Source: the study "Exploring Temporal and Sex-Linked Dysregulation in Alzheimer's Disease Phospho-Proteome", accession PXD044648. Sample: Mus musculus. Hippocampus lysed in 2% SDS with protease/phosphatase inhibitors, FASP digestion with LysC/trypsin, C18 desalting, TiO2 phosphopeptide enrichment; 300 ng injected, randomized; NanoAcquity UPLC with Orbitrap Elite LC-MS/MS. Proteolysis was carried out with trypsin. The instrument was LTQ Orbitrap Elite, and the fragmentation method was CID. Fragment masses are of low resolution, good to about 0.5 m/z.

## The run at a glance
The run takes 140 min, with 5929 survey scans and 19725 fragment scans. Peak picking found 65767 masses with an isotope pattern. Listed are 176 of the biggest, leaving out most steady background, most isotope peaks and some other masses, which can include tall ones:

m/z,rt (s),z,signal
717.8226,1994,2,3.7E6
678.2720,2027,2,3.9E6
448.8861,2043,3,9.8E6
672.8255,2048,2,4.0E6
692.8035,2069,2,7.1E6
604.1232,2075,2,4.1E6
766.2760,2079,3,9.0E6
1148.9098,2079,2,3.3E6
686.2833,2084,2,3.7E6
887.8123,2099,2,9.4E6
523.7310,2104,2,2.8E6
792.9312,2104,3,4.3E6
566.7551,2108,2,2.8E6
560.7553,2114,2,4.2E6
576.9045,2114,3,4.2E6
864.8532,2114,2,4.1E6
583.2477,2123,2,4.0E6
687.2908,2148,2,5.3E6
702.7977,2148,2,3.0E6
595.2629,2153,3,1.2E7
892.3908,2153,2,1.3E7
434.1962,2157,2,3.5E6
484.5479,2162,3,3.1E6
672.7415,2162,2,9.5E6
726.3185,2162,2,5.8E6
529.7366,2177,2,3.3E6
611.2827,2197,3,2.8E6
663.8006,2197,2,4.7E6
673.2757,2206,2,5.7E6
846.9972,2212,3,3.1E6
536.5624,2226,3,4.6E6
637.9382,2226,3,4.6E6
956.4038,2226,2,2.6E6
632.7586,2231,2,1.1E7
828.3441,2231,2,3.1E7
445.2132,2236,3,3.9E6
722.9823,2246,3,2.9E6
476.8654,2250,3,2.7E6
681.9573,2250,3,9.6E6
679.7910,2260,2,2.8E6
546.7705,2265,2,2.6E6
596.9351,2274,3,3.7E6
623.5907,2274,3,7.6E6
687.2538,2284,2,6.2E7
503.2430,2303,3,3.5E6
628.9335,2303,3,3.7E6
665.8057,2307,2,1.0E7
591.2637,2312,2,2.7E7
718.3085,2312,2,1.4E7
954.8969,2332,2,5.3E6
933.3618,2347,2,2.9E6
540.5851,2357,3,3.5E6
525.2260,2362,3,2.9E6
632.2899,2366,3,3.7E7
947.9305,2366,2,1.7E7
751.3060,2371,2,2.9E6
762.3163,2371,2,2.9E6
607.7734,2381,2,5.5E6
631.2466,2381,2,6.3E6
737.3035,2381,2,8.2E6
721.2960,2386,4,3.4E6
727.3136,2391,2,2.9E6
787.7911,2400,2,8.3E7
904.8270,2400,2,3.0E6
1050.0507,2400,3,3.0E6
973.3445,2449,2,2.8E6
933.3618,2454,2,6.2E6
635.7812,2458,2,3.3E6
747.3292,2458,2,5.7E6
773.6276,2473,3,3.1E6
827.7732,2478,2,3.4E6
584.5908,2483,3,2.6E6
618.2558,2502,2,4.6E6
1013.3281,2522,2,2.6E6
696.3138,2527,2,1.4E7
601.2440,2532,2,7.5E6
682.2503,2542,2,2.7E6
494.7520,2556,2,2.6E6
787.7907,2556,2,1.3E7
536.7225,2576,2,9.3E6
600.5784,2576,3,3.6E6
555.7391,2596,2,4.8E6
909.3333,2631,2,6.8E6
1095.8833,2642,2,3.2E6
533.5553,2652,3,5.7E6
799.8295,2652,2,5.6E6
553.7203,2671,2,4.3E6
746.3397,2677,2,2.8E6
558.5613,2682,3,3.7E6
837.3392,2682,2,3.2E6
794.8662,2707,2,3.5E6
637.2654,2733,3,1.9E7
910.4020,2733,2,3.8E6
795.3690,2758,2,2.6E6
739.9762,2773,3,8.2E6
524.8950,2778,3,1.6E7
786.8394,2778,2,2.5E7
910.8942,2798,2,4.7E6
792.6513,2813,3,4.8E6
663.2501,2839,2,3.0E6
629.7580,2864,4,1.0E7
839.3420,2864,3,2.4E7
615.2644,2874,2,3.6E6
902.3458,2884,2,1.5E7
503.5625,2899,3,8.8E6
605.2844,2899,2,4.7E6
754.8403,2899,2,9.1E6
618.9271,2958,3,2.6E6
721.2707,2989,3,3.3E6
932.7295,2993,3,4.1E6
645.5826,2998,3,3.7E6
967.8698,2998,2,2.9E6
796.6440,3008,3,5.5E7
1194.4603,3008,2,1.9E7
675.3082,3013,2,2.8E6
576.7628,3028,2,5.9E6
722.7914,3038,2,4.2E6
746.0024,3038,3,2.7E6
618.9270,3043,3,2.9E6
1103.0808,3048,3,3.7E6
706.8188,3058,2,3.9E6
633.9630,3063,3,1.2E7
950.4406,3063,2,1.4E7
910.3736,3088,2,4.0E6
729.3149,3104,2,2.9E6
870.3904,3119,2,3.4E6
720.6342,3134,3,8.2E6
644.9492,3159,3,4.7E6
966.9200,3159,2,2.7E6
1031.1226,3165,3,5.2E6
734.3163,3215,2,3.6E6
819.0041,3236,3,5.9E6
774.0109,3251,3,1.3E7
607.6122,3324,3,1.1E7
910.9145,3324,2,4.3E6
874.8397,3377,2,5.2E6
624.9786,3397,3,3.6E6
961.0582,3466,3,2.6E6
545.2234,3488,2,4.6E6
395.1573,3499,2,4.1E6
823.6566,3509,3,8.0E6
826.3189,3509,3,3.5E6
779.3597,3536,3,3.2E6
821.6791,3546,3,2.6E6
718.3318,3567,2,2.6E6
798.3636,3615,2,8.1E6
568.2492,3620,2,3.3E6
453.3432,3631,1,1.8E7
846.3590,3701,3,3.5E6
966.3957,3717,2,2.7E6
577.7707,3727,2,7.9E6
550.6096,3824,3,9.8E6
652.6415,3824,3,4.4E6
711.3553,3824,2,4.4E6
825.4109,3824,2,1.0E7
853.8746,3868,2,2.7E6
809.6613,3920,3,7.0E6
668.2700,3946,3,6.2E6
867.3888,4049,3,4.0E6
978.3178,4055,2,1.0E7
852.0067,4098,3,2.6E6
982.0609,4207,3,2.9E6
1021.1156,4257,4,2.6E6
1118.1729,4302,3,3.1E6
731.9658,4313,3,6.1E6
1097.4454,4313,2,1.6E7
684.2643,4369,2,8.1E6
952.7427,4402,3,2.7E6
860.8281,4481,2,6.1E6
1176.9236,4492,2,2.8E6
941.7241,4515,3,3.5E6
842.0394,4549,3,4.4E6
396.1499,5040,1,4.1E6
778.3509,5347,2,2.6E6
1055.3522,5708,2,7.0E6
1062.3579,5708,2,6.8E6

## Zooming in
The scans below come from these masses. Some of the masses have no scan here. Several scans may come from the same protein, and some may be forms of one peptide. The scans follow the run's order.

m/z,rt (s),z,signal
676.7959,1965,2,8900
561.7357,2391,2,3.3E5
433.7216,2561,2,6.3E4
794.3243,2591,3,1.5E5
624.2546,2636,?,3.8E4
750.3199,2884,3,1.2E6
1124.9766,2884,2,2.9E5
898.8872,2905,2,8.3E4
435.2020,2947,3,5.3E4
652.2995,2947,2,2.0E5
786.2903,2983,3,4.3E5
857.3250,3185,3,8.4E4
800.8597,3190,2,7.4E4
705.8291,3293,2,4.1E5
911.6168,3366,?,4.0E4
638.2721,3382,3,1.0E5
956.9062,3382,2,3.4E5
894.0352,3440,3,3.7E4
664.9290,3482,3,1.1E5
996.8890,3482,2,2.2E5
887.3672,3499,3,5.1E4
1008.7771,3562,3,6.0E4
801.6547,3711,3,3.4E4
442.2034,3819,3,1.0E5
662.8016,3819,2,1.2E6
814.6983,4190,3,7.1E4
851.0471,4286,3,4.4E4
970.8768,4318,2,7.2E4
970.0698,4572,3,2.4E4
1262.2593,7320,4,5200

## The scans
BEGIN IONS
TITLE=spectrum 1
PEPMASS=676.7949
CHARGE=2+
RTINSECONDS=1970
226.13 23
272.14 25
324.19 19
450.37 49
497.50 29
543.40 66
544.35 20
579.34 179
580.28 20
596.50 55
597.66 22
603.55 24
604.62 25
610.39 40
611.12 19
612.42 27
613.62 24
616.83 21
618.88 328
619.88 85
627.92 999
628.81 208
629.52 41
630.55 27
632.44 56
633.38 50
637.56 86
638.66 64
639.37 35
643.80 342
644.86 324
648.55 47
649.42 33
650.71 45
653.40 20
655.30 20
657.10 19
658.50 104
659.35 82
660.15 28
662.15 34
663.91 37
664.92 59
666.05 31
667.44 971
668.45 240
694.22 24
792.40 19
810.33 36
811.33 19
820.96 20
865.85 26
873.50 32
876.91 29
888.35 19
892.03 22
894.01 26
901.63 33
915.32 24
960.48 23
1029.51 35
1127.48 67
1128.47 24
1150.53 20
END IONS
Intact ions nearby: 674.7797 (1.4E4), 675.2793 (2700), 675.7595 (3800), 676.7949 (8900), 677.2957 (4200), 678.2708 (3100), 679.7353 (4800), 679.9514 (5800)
Peaks accounted for: no ion series assigned
Top candidate: none found

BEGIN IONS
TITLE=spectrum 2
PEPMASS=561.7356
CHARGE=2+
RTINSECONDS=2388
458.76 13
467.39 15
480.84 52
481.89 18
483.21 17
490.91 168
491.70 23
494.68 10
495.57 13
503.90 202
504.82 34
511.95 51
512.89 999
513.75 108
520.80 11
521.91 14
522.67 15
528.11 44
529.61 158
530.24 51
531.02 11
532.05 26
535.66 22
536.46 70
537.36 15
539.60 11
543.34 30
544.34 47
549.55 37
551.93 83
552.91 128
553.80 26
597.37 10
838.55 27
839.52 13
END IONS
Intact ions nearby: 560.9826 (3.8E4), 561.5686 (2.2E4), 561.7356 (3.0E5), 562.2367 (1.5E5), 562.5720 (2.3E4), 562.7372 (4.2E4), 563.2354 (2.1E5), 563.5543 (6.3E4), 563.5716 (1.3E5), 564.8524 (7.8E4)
Peaks accounted for: p-H3PO4++ 512.89 | p-H2O++ 552.91
Top candidate: (ac)-M(ox)NTSFT(ph)RK
Assignment confidence: uncertain, 40%
Not ruled out: (ac)-M(ox)NTS(ph)FTRK (outside chance, 30%); (ac)-M(ox)NT(ph)SFTRK (outside chance, 15%)
Positional isomers that this scan does not fully resolve.
From: 2',3'-cyclic-nucleotide 3'-phosphodiesterase (Cnp, P16330)

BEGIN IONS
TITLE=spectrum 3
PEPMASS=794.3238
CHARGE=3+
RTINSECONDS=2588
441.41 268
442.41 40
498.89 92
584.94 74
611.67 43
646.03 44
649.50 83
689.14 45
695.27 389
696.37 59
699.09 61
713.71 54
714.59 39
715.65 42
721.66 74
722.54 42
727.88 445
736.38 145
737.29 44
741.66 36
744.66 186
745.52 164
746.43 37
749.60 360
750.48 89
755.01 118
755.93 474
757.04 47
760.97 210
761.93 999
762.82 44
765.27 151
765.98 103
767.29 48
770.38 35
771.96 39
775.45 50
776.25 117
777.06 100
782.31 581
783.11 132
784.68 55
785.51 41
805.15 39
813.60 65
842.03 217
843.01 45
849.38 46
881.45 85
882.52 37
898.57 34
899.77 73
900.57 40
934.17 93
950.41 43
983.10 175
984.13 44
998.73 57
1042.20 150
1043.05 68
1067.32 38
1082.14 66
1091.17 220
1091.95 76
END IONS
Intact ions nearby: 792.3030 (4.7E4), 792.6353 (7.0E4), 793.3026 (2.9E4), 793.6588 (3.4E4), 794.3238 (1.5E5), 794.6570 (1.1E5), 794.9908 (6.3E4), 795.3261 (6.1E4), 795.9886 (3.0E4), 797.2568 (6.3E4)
Peaks accounted for: y8 881.45 | y8++ 441.41 | y9++ +D 498.89 | y11++ +TA 584.94 | y12++ +E 649.50 | y14++ +AE 749.60 | y15++ +Q 813.60 | y16++ +G 842.03 | y20++ 1091.17 | y20+++ 727.88 | b6 699.09 | b7 +G 755.93 | y18-H3PO4++ 934.17 | y20-H3PO4++ 1042.20 | y20-H3PO4+++ 695.27 | y18++ or b19-H3PO4++ 983.10 | p-H3PO4+++ 761.93 | b7 isotope 757.04 | y8 isotope 882.52
Top candidate: AESES(ph)DGQAEETADPQSLHSGR
Assignment confidence: favoured, 80%
Not ruled out: AES(ph)ESDGQAEETADPQSLHSGR (outside chance, 20%)
Positional isomers that this scan does not fully resolve.
From: Eukaryotic translation initiation factor 4 gamma 3 (Eif4g3, Q80XI3)

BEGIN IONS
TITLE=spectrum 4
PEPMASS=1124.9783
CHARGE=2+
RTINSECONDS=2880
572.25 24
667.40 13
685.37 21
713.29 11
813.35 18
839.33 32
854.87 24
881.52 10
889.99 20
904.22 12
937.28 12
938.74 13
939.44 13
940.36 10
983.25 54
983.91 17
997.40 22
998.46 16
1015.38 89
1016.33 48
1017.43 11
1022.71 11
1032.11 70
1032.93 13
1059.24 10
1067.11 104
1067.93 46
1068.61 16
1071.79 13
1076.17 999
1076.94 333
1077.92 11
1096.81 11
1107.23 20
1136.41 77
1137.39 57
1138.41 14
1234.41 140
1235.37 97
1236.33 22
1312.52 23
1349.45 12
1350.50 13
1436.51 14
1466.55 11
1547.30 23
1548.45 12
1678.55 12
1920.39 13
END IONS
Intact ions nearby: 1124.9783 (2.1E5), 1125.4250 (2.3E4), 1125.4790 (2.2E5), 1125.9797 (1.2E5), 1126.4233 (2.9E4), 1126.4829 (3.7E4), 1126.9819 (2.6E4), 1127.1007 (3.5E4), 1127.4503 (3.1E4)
Peaks accounted for: y6 713.29 | y8 +GS(ph) 937.28 | y10 +AE 1137.39 | y11 +P 1234.41 | y20++ 1032.11 | b7 572.25 | b8 +I 685.37 | b9 +Q 813.35 | b11 +SD 1015.38 | b14 +PAE 1312.52 | y8-H3PO4 839.33 | y11-H3PO4 1136.41 | y14-H3PO4 1466.55 | y17-H3PO4++ 854.87 | y18-H3PO4++ 889.99 | b11-H2O 997.40 | p-H3PO4++ 1076.17 | b11 isotope 1016.33 | y10 isotope 1138.41 | y11 isotope 1235.37
Top candidate: ADSVAGAIQSDPAEGS(ph)QESHGR
Assignment confidence: favoured, 80%
Not ruled out: ADSVAGAIQSDPAEGSQES(ph)HGR (outside chance, 20%)
Positional isomers that this scan does not fully resolve.
From: Receptor-type tyrosine-protein phosphatase N2 (Ptprn2, P80560)

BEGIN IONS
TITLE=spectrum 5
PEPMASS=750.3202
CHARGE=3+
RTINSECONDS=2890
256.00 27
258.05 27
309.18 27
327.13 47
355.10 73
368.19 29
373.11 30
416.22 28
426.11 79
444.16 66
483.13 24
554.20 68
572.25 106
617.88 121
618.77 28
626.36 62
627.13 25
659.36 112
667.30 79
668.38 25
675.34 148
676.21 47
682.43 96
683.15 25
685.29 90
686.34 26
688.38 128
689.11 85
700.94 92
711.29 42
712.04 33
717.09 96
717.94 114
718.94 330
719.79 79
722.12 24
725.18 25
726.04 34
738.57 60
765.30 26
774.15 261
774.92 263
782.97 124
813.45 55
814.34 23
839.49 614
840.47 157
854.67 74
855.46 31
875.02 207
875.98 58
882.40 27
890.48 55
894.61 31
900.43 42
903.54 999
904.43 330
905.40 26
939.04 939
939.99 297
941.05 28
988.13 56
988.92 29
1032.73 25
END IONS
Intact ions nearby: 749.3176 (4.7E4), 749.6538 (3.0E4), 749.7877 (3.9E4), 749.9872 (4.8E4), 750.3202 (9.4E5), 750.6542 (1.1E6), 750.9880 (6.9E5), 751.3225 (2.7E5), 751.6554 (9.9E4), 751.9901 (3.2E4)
Peaks accounted for: y11++ 617.88 | y12++ +D 675.34 | y13++ +S 718.94 | y14++ +Q 782.97 | y15++ +I 839.49 | y16++ +A 875.02 | y17++ +G 903.54 | y18++ +A 939.04 | y19+++ +V 659.36 | y20+++ +S 688.38 | b4 373.11 | b5 +A 444.16 | b7 +GA 572.25 | b9 +IQ 813.45 | b10 +S 900.43 | b10-H2O 882.40 | b8 or b15++ 685.29 | y14-H2O++ or y14-NH3++ 774.15 | p-H3PO4+++ 717.94 | b9 isotope 814.34
Top candidate: ADSVAGAIQSDPAEGS(ph)QESHGR
Assignment confidence: uncertain, 50%
Not ruled out: ADSVAGAIQSDPAEGSQES(ph)HGR (outside chance, 35%)
Positional isomers that this scan does not fully resolve.
From: Receptor-type tyrosine-protein phosphatase N2 (Ptprn2, P80560)

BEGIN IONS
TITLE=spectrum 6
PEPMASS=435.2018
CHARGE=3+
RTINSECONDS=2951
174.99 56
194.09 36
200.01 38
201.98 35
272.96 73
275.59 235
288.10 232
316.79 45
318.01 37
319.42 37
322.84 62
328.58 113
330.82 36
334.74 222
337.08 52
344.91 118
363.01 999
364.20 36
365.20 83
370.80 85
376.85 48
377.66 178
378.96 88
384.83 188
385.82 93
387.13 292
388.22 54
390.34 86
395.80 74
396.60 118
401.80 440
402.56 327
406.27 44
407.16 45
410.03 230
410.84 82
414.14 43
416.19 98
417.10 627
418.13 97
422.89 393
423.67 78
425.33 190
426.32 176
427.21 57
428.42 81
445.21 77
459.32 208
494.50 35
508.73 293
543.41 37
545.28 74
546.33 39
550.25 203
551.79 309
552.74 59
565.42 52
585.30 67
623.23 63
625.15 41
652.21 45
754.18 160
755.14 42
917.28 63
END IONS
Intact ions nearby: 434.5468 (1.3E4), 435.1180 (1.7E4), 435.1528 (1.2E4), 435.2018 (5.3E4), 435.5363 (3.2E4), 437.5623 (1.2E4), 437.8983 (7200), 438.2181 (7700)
Peaks accounted for: y1 +R 174.99 | y2 +I 288.10 | y3 +V 387.13 | y4 +Y 550.25 | y4++ 275.59 | b2 +KA 200.01 | b5 +S(ph)EE 625.15 | b6 +E 754.18 | b6++ 377.66 | b7 +Y 917.28 | b7++ 459.32 | b8++ +V 508.73 | b9++ +I 565.42 | b6-H3PO4++ 328.58 | b7-H3PO4++ 410.03 | y3 isotope 388.22 | b6 isotope 755.14
Top candidate: KAS(ph)EEEYVIR
Assignment confidence: secure, 99%
From: Rho guanine nucleotide exchange factor 6 (Arhgef6, Q8K4I3)

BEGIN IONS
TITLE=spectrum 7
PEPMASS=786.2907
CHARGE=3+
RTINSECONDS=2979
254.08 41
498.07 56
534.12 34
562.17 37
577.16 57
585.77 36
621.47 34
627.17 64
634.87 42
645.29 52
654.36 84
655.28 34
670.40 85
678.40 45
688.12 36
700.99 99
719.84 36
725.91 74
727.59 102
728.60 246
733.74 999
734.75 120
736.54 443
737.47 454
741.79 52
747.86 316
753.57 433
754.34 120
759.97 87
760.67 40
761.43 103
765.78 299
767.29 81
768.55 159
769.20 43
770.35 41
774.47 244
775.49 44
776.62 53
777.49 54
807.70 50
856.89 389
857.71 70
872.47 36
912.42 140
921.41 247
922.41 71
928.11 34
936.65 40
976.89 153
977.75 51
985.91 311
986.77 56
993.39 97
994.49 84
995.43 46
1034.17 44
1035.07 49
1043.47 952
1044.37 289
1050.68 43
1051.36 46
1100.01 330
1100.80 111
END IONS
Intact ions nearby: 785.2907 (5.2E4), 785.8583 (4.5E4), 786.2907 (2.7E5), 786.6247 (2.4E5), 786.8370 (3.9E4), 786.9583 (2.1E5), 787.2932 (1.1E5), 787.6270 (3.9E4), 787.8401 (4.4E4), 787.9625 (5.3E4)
Peaks accounted for: y10++ 634.87 | y11++ +A 670.40 | y14++ +DEE 856.89 | y15++ +E 921.41 | y16++ +E 985.91 | y17++ +D 1043.47 | y18++ +L 1100.01 | y18+++ 733.74 | y19+++ +T 767.29 | b6 645.29 | y10-H3PO4++ 585.77 | y11-H3PO4++ 621.47 | y15-H3PO4++ 872.47 | y15-H2O++ 912.42 | y16-H2O++ 976.89 | b3-H2O 254.08 | b6-H2O 627.17 | p-H3PO4+++ 753.57
Top candidate: GTLDEEDEEADS(ph)DTDDIDHR
Assignment confidence: favoured, 80%
Not ruled out: GTLDEEDEEADSDT(ph)DDIDHR (outside chance, 20%)
Positional isomers that this scan does not fully resolve.
From: GPN-loop GTPase 1 (Gpn1, Q8VCE2)

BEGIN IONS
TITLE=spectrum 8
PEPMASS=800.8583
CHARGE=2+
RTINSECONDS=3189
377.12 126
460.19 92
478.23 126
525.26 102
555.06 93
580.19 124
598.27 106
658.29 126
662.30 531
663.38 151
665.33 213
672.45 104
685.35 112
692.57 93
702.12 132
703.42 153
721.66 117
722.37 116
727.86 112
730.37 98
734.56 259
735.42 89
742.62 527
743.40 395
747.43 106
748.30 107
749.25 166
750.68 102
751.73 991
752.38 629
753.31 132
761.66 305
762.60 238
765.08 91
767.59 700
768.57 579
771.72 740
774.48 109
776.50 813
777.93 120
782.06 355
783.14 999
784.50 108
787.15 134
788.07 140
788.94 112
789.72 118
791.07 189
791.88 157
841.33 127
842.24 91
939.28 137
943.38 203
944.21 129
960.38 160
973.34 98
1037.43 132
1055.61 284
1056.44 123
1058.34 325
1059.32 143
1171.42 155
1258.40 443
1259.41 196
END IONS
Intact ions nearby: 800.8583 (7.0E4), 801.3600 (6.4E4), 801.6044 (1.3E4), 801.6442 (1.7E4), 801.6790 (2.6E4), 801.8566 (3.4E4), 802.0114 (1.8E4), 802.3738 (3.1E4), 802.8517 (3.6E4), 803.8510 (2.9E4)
Peaks accounted for: y3 +TEK 377.12 | y4 +T 478.23 | y6 +PS 662.30 | y7 +N 776.50 | y8 +S(ph) 943.38 | y9 +D 1058.34 | y10 +L 1171.42 | y11 +S 1258.40 | y12++ +A 665.33 | b7 658.29 | b9 +S(ph)N 939.28 | y4-H2O 460.19 | y9-H3PO4 960.38 | b6-H2O 525.26 | b9-H3PO4 841.33 | p-H3PO4++ 751.73 | y6 isotope 663.38 | y8 isotope 944.21 | y9 isotope 1059.32 | y11 isotope 1259.41
Top candidate: ASLASLDS(ph)NPSTTEK
Assignment confidence: secure, 98%
From: Dedicator of cytokinesis protein 10 (Dock10, Q8BZN6)

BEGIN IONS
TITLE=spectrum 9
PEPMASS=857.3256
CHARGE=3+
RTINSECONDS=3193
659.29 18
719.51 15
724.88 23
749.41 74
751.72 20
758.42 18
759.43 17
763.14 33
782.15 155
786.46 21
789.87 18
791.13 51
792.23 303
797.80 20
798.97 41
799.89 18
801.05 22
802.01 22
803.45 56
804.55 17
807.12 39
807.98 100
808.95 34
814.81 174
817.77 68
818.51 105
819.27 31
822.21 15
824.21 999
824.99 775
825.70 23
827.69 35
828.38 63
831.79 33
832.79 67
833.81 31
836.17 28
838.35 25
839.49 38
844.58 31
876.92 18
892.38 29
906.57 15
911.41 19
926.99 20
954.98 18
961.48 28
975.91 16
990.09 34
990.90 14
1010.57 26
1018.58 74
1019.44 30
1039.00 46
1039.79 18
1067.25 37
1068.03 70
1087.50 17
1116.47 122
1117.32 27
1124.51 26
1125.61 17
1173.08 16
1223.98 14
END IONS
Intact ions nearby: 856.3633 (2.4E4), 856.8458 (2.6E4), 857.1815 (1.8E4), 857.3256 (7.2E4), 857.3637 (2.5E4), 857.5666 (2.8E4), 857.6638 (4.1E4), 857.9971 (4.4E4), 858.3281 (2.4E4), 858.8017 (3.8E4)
Peaks accounted for: y16++ 892.38 | y20++ 1116.47 | y22+++ +PL 814.81 | y18-H3PO4++ 1010.57 | y19-H3PO4++ 1039.00 | y22-H3PO4+++ or y21+++ 782.15 | p-H3PO4+++ 824.21
Top candidate: AGPLGGS(ph)S(ph)YEEEEEEEGGGGGERK
Assignment confidence: favoured, 80%
Not ruled out: AGPLGGS(ph)SY(ph)EEEEEEEGGGGGERK (outside chance, 5%)
Positional isomers that this scan does not fully resolve.
From: Nectin-1 (Nectin1, Q9JKF6)

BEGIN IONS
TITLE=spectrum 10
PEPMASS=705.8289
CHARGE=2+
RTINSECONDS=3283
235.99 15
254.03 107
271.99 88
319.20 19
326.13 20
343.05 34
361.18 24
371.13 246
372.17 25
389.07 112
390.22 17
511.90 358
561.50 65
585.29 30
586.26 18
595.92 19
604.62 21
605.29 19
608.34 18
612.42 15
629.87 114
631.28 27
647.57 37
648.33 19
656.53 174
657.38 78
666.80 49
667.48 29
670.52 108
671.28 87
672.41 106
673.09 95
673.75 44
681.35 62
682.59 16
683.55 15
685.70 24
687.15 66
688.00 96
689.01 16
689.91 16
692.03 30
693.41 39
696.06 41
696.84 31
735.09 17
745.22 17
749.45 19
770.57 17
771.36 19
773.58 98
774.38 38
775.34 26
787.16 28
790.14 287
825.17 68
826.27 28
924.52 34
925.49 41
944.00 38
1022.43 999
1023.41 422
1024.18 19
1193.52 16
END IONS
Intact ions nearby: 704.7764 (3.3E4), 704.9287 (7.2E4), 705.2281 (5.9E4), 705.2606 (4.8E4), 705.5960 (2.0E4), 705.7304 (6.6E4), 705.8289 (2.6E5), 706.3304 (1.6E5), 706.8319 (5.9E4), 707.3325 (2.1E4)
Peaks accounted for: y9 925.49 | y10 +P 1022.43 | y10++ 511.90 | y11++ +V 561.50 | b4 389.07 | y10-H3PO4 924.52 | b3-H2O 271.99 | b4-H2O 371.13 | a4 361.18 | b4-H2O isotope 372.17 | b4 isotope 390.22 | y10 isotope 1023.41
Top candidate: DSSVPGS(ph)PSSIVAK
Assignment confidence: uncertain, 55%
Not ruled out: DSSVPGSPSS(ph)IVAK (outside chance, 20%); DSSVPGSPS(ph)SIVAK (outside chance, 20%)
Positional isomers that this scan does not fully resolve.
From: Dematin (Dmtn, Q9WV69)

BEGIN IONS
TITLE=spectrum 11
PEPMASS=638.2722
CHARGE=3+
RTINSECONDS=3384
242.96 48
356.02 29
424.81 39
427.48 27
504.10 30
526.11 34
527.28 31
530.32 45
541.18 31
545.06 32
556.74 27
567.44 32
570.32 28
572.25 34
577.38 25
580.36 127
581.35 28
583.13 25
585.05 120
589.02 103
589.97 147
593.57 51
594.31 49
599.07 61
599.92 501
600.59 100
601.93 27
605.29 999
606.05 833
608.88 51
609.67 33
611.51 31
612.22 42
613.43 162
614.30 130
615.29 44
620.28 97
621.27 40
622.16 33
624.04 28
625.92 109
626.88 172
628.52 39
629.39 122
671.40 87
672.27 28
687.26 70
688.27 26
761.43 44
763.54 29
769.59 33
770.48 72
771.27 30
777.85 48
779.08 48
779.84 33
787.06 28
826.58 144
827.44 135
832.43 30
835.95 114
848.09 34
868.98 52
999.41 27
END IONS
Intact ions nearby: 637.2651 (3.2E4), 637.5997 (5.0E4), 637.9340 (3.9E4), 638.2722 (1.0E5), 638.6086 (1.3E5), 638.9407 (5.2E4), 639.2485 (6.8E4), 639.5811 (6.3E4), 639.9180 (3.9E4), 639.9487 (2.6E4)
Peaks accounted for: y6 761.43 | y9++ +PNS 530.32 | y11++ +DS(ph) 671.40 | y14++ +LSE 835.95 | b5 572.25 | b6 +D 687.26 | b14++ 826.58 | b6 isotope 688.27
Top candidate: LELSEDS(ph)PNSEQELDK
Assignment confidence: secure, 98%
From: Sickle tail protein (Skt, A2AQ25)

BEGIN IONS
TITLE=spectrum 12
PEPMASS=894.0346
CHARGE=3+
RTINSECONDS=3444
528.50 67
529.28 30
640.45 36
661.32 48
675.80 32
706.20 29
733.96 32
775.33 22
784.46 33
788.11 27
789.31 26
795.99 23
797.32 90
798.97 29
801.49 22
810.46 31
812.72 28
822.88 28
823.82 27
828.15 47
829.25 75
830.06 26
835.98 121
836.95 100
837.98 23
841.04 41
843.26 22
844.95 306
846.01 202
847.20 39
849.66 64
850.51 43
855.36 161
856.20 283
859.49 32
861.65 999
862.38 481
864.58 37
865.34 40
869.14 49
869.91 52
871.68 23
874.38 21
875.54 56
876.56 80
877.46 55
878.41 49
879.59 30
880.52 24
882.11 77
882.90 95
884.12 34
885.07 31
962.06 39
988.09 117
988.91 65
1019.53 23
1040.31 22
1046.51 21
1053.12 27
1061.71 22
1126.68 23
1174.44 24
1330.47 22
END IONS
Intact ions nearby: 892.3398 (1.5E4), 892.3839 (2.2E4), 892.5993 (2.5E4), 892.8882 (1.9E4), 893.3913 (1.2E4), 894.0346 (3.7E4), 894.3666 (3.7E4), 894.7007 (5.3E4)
Peaks accounted for: y12++ 640.45 | y13++ +A 675.80 | y19++ 988.09 | b6 706.20 | b12 1330.47 | b7-H2O or y18-H3PO4++ 855.36 | y17++ or b7-NH3 856.20 | p-H3PO4+++ 861.65
Top candidate: LQSTEFS(ph)PSGSEAGS(ph)PGLQNGEGQR
Assignment confidence: favoured, 75%
Not ruled out: LQSTEFSPSGS(ph)EAGS(ph)PGLQNGEGQR (outside chance, 5%)
Positional isomers that this scan does not fully resolve.
From: Dematin (Dmtn, Q9WV69), if the peptide is right

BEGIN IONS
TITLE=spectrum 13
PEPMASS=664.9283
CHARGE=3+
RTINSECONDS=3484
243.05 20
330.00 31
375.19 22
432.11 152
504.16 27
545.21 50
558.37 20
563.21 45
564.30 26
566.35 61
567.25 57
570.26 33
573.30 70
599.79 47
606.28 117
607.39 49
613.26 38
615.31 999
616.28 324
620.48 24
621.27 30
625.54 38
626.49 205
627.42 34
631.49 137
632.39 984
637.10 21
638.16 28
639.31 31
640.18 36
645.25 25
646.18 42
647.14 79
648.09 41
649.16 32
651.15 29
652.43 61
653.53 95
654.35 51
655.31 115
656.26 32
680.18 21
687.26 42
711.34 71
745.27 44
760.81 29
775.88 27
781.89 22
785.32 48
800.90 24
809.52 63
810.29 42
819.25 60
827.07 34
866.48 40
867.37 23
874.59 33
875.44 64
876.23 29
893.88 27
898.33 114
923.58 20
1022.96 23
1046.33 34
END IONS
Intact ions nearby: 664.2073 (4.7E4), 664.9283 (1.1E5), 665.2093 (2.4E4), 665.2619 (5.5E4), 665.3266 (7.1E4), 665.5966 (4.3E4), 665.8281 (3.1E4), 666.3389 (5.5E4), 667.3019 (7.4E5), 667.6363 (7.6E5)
Relative to scan 11, the neutral mass is about 79.97 Da heavier. Recurring here: scan 11's b6. Moved by the same mass, divided by the ion's charge: that scan's y9++ to 570.26, y11++ to 711.34.
Peaks accounted for: y3 +LDK 375.19 | y4 +E 504.16 | y9++ 570.26 | y10++ +S(ph) 653.53 | y11++ +D 711.34 | y12++ +E 775.88 | y13++ +S 819.25 | b2 +LE 243.05 | b6 687.26 | y5-NH3 615.31 | y5-NH3 isotope 616.28
Top candidate: LELSEDS(ph)PNS(ph)EQELDK
Assignment confidence: probable, 95%
From: Sickle tail protein (Skt, A2AQ25)

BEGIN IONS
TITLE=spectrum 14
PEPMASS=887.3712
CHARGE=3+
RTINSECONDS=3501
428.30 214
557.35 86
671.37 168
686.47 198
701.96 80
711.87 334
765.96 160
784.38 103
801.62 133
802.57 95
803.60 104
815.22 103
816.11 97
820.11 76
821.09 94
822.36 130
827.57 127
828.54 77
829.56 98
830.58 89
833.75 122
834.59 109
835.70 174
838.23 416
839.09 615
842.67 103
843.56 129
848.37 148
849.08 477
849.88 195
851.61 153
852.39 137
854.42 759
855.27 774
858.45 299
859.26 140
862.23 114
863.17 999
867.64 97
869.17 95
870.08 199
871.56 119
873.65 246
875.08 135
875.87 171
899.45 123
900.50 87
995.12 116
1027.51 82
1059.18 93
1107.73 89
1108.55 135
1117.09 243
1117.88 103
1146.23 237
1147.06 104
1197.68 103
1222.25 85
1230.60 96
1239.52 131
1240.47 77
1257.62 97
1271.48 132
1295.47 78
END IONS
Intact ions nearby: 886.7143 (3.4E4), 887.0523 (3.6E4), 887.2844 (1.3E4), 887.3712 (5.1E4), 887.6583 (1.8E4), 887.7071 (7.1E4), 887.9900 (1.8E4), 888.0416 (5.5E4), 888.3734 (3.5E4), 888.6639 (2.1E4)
Peaks accounted for: y4 428.30 | y5 +E 557.35 | y6 +N 671.37 | y7 +L 784.38 | y8 +D 899.45 | y9 +Q 1027.51 | y11 +DE 1271.48 | y12++ +M 701.96 | y13++ +Q 765.96 | y14++ +A 801.62 | b9 1059.18 | b19++ 1117.09 | b21++ +PL 1222.25 | p-H3PO4+++ 854.42 | y8 isotope 900.50
Top candidate: EKS(ph)SDDTTDAQMDEQDLNEPLAK
Assignment confidence: outside chance, 35%
Not ruled out: EKSS(ph)DDTTDAQMDEQDLNEPLAK (outside chance, 35%); EKSSDDTT(ph)DAQMDEQDLNEPLAK (outside chance, 15%); EKSSDDT(ph)TDAQMDEQDLNEPLAK (outside chance, 10%)
Positional isomers that this scan does not fully resolve.
From: Sarcolemmal membrane-associated protein (Slmap, Q3URD3)

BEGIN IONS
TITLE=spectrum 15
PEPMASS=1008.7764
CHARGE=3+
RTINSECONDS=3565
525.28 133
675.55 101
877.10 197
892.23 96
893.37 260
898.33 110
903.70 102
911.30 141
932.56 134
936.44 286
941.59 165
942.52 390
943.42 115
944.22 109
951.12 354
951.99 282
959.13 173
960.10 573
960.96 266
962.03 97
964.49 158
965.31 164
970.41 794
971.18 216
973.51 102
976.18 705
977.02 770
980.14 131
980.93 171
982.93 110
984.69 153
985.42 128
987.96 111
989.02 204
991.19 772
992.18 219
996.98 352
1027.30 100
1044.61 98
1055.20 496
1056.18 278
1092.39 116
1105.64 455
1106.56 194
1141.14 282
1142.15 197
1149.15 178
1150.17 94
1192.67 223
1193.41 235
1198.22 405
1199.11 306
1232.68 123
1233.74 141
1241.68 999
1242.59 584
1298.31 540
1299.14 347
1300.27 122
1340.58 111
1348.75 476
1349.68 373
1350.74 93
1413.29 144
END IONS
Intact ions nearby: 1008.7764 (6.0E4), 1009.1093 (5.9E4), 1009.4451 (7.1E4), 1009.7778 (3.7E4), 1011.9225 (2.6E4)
Peaks accounted for: y7 893.37 | y12++ 675.55 | y16++ 877.10 | y17++ +E 941.59 | y18++ +V 991.19 | y20++ +GA 1055.20 | y21++ +T 1105.64 | y23++ +NA 1198.22 | y24++ +S 1241.68 | y25++ +L 1298.31 | y26++ +T 1348.75 | y29+++ +EGA 985.42 | b11 973.51 | b12 +A 1044.61 | b21++ 960.10 | y23-H3PO4++ 1149.15 | y24-H3PO4++ 1192.67 | b6-H2O 525.28 | b10-H2O 898.33 | b21-H2O++ 951.12 | y22++ or b24-H2O++ 1141.14 | p-H3PO4+++ 976.18
Top candidate: AEGATLSNATGAVESTSQAGDRGS(ph)VSSYDR
Assignment confidence: uncertain, 45%
Not ruled out: AEGATLSNATGAVESTSQAGDRGSVS(ph)SYDR (outside chance, 30%); AEGATLSNATGAVESTSQAGDRGSVSS(ph)YDR (outside chance, 20%)
Positional isomers that this scan does not fully resolve.
From: Protein kinase C and casein kinase substrate in neurons protein 1 (Pacsin1, Q61644)

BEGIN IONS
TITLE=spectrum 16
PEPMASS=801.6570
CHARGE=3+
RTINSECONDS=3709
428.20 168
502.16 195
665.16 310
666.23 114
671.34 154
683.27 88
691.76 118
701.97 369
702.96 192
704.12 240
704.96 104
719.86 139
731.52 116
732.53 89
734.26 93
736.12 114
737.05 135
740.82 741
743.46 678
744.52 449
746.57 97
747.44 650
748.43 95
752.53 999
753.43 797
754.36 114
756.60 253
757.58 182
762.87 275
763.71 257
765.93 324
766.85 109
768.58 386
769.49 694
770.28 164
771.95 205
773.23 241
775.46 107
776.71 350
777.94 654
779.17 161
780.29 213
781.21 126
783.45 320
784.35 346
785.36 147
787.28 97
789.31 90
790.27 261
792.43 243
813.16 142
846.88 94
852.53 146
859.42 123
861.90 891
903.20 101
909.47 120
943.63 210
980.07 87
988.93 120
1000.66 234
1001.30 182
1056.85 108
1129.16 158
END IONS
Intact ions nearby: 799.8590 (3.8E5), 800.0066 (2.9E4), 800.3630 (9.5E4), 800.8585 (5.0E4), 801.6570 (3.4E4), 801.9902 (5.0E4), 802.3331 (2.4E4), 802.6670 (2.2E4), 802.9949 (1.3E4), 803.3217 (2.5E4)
Peaks accounted for: y4 428.20 | y6 +NE 671.34 | y7 +L 784.35 | y12++ 701.97 | y13++ +Q 765.93 | y16++ +TDA 909.47 | b9 1001.30 | b13++ 752.53 | b20++ 1129.16 | b7-H3PO4 or b13-H3PO4++ 704.12 | p-H3PO4+++ 769.49 | y7 isotope 785.36
Top candidate: S(ph)SDDTTDAQMDEQDLNEPLAK
Assignment confidence: uncertain, 45%
Not ruled out: SS(ph)DDTTDAQMDEQDLNEPLAK (outside chance, 25%); SSDDT(ph)TDAQMDEQDLNEPLAK (outside chance, 10%); SSDDTT(ph)DAQMDEQDLNEPLAK (outside chance, 5%)
Positional isomers that this scan does not fully resolve.
From: Sarcolemmal membrane-associated protein (Slmap, Q3URD3)

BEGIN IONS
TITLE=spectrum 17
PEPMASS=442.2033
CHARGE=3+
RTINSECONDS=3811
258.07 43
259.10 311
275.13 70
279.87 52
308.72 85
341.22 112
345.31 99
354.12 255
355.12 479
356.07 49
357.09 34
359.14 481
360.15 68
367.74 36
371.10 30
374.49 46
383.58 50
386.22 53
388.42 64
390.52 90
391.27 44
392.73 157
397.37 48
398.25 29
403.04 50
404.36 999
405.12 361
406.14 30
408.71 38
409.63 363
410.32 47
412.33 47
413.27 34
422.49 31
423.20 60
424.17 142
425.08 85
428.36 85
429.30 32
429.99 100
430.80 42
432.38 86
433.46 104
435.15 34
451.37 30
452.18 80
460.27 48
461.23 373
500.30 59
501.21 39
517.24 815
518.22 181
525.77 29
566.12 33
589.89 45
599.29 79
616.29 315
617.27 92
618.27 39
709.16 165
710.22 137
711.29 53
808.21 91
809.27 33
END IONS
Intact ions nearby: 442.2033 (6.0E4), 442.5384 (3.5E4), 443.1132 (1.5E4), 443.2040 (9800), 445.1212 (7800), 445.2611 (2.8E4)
Peaks accounted for: y2 +QK 275.13 | y4 +LE 517.24 | y4++ 259.10 | y5 +V 616.29 | y5++ 308.72 | b6 709.16 | b6++ 355.12 | b7 +V 808.21 | b8++ +L 461.23 | y2-NH3 258.07 | y7-H2O++ 428.36 | b4-H3PO4 354.12 | b7++ or y3 404.36 | b4 or b8-H2O++ 452.18 | p-H3PO4+++ 409.63 | y4 isotope 518.22 | y5 isotope 617.27 | b7 isotope 809.27
Top candidate: GNS(ph)LPC(cam)VLEQK
Assignment confidence: secure, 99%
From: Dematin (Dmtn, Q9WV69)

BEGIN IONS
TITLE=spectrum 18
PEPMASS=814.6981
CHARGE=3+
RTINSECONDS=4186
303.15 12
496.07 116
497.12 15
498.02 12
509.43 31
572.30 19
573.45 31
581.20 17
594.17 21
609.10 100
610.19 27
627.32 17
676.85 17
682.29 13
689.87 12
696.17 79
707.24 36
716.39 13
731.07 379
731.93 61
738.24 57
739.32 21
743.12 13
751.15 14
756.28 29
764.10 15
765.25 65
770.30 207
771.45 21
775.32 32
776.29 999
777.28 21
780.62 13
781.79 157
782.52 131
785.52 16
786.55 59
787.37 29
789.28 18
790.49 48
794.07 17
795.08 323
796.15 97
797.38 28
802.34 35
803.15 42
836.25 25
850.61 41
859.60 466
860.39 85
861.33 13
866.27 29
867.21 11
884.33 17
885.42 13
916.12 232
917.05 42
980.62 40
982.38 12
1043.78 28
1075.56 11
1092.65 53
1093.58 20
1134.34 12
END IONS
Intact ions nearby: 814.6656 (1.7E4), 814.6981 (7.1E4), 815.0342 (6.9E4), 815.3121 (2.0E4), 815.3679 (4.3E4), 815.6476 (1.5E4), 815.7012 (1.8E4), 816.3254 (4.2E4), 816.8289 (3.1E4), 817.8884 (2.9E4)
Peaks accounted for: y10++ 509.43 | y12++ +AQ 609.10 | y14++ +PF 731.07 | y15++ +Q 795.08 | y16++ +E 859.60 | y17++ +L 916.12 | y18++ +E 980.62 | y20++ +GS(ph) 1092.65 | y20-H3PO4++ 1043.78 | b5-H2O 594.17 | b6-H2O 707.24 | b7-H3PO4 756.28 | b7-H2O 836.25 | b14-H2O++ 790.49 | p-H3PO4+++ 782.52
Top candidate: EEGS(ph)ELEQPFAQATSSVGPDRK
Assignment confidence: secure, 99%
From: Scaffold attachment factor B1 (Safb, D3YXK2) (or a close relative)

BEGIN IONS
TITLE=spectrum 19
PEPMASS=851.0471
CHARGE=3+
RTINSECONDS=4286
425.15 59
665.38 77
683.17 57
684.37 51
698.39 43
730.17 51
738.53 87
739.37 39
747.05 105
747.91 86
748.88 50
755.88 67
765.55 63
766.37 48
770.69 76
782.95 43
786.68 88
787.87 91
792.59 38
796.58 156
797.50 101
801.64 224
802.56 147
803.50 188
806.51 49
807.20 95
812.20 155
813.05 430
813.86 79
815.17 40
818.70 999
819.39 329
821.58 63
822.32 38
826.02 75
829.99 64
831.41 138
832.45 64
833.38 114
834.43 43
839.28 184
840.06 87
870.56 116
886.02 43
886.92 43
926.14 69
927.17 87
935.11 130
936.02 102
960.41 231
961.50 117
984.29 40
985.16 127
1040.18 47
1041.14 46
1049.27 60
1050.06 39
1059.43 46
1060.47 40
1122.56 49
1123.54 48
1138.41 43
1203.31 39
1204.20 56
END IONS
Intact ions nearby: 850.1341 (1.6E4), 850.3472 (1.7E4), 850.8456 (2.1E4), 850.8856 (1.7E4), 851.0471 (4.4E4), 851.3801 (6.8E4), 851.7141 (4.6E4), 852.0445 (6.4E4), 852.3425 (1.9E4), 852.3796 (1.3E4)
Peaks accounted for: y7 831.41 | y8 +E 960.41 | y9 +V 1059.43 | y12++ +RS(ph)Q 755.88 | y13++ +N 813.05 | y14++ +D 870.56 | y15++ +E 935.11 | y18++ +M(ox)EV 1122.56 | y19++ +Y 1204.20 | b6 683.17 | b7 +E 812.20 | b8 +D 927.17 | b13++ 796.58 | y15-H3PO4++ 886.02 | p-H3PO4+++ 818.70 | y7 isotope 832.45 | y8 isotope 961.50
Top candidate: GSYM(ox)EVEDNRS(ph)QVETEDLILK
Assignment confidence: secure, 99%
From: Aquaporin-4 (Aqp4, A0A5F8MQ17)

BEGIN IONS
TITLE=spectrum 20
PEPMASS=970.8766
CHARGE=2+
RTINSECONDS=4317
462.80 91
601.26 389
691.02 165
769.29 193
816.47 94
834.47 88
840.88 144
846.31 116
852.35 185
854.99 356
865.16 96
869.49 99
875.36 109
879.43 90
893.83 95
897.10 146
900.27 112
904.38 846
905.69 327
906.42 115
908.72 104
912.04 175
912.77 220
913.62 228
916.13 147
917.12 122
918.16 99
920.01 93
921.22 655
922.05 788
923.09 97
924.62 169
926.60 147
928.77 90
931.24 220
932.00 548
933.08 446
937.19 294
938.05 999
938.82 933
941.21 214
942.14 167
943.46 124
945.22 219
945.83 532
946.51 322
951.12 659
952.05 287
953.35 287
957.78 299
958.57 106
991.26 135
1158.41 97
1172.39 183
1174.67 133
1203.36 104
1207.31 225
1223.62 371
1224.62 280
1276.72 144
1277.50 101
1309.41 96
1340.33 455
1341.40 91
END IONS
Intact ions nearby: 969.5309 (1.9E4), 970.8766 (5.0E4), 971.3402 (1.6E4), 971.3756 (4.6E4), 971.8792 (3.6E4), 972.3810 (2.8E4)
Peaks accounted for: y8 991.26 | y9 +T(ph) 1172.39 | y11 +PA 1340.33 | b5 601.26 | b7 +PA 769.29 | b8-H3PO4 852.35 | p-H3PO4++ 922.05 | y11 isotope 1341.40
Top candidate: ILDQMPAT(ph)PSS(ph)PM(ox)YVD
Assignment confidence: favoured, 75%
Not ruled out: ILDQMPAT(ph)PS(ph)SPM(ox)YVD (outside chance, 10%)
Positional isomers that this scan does not fully resolve.
From: Dual specificity mitogen-activated protein kinase kinase 4 (Map2k4, P47809)

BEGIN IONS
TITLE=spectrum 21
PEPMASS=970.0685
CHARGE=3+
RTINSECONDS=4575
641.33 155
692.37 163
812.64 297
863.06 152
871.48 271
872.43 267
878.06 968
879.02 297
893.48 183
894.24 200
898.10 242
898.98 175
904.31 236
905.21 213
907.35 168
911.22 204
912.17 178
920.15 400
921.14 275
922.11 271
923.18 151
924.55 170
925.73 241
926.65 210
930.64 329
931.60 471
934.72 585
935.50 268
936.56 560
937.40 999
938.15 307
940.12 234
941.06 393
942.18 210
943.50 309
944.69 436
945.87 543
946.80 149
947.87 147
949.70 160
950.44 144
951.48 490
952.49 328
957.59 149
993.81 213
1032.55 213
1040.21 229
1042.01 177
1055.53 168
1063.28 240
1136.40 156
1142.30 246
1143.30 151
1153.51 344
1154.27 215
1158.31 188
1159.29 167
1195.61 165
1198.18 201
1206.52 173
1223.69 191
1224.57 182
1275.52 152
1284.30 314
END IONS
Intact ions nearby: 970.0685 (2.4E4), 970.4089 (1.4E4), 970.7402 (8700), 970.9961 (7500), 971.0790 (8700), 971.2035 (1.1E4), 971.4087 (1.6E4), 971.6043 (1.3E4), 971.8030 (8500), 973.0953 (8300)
Peaks accounted for: y6 692.37 | y15++ 878.06 | y16++ +I 934.72 | b9 898.10 | b11 +AA 1040.21 | b13 +IM 1284.30 | b18++ 920.15 | y8-H2O 904.31 | y22++ or b23-H2O++ 1206.52 | p-H3PO4+++ 937.40 | b9 isotope 898.98
Top candidate: GAES(ph)AESADAAIMNNDPNFTETIDESK with an M+1 precursor
Assignment confidence: outside chance, 35%
Not ruled out: GAES(ph)AESADAAIMNNDPN(deam)FTETIDESK (outside chance, 20%); GAESAES(ph)ADAAIMNNDPNFTETIDESK with an M+1 precursor (outside chance, 20%); GAES(ph)AESADAAIMNN(deam)DPNFTETIDESK (outside chance, 10%)
From: Contactin-associated protein-like 2 (Cntnap2, Q9CPW0)

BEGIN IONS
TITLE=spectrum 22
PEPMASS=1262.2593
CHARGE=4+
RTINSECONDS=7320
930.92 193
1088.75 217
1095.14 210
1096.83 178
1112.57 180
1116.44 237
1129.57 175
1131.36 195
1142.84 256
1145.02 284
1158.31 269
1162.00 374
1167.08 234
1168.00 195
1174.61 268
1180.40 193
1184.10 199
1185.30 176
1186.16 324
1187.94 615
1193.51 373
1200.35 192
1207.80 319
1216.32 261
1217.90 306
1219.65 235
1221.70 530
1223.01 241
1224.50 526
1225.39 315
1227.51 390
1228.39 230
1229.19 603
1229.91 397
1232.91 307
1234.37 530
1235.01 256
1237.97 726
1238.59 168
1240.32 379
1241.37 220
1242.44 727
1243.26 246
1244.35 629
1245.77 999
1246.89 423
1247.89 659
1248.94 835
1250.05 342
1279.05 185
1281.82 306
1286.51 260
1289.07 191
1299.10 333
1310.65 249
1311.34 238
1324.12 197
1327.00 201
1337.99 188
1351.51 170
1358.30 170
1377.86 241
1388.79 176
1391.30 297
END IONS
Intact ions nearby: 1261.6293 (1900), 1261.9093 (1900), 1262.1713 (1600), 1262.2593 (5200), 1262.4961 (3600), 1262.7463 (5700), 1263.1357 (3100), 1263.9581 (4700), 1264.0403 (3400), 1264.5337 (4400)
Peaks accounted for: no ion series assigned
Top candidate: unassigned

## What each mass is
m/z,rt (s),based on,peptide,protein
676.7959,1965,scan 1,unassigned,-
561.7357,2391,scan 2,(ac)-M(ox)NTSFT(ph)RK (site uncertain),Cnp
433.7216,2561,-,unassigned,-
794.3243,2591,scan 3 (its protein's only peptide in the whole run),AESES(ph)DGQAEETADPQSLHSGR (site uncertain),Eif4g3 (rests on one peptide)
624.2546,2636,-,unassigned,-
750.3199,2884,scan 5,ADSVAGAIQSDPAEGS(ph)QESHGR (site uncertain),Ptprn2
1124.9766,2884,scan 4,ADSVAGAIQSDPAEGS(ph)QESHGR (site uncertain),Ptprn2
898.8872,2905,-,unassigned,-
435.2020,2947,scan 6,KAS(ph)EEEYVIR,Arhgef6
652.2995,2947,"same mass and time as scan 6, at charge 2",KAS(ph)EEEYVIR,Arhgef6
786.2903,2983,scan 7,GTLDEEDEEADS(ph)DTDDIDHR (site uncertain),Gpn1
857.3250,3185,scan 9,AGPLGGS(ph)S(ph)YEEEEEEEGGGGGERK (site uncertain),Nectin1
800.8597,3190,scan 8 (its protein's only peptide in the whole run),ASLASLDS(ph)NPSTTEK,Dock10 (rests on one peptide)
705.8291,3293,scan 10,DSSVPGS(ph)PSSIVAK (site uncertain),Dmtn
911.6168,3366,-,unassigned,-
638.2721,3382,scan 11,LELSEDS(ph)PNSEQELDK,Skt
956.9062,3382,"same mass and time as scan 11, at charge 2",LELSEDS(ph)PNSEQELDK,Skt
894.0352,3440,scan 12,LQSTEFS(ph)PSGSEAGS(ph)PGLQNGEGQR (uncertain),"Dmtn, if the peptide is right"
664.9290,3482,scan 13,LELSEDS(ph)PNS(ph)EQELDK,Skt
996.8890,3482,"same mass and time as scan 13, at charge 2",LELSEDS(ph)PNS(ph)EQELDK,Skt
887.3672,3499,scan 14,EKS(ph)SDDTTDAQMDEQDLNEPLAK (site uncertain),Slmap
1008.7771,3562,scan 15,AEGATLSNATGAVESTSQAGDRGS(ph)VSSYDR (site uncertain),Pacsin1
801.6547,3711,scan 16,S(ph)SDDTTDAQMDEQDLNEPLAK (site uncertain),Slmap
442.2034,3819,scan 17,GNS(ph)LPC(cam)VLEQK,Dmtn
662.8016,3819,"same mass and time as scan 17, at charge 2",GNS(ph)LPC(cam)VLEQK,Dmtn
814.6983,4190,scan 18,EEGS(ph)ELEQPFAQATSSVGPDRK,Safb (or a close relative)
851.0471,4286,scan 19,GSYM(ox)EVEDNRS(ph)QVETEDLILK,Aqp4
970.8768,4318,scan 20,ILDQMPAT(ph)PSS(ph)PM(ox)YVD (site uncertain),Map2k4
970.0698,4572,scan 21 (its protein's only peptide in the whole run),GAES(ph)AESADAAIMNNDPNFTETIDESK with an M+1 precursor (modification uncertain),Cntnap2 (rests on one peptide)
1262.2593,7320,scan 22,unassigned,-

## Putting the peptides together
- Scans 10 and 17: 2 peptides of Dematin (Dmtn, Q9WV69). These scans cover residues 20-33 and 331-341 of its 405 residues. Scan 12 may belong here too.
- Scans 14 and 16: 2 peptides of Sarcolemmal membrane-associated protein (Slmap, Q3URD3). These scans cover residues 473-495 of its 845 residues.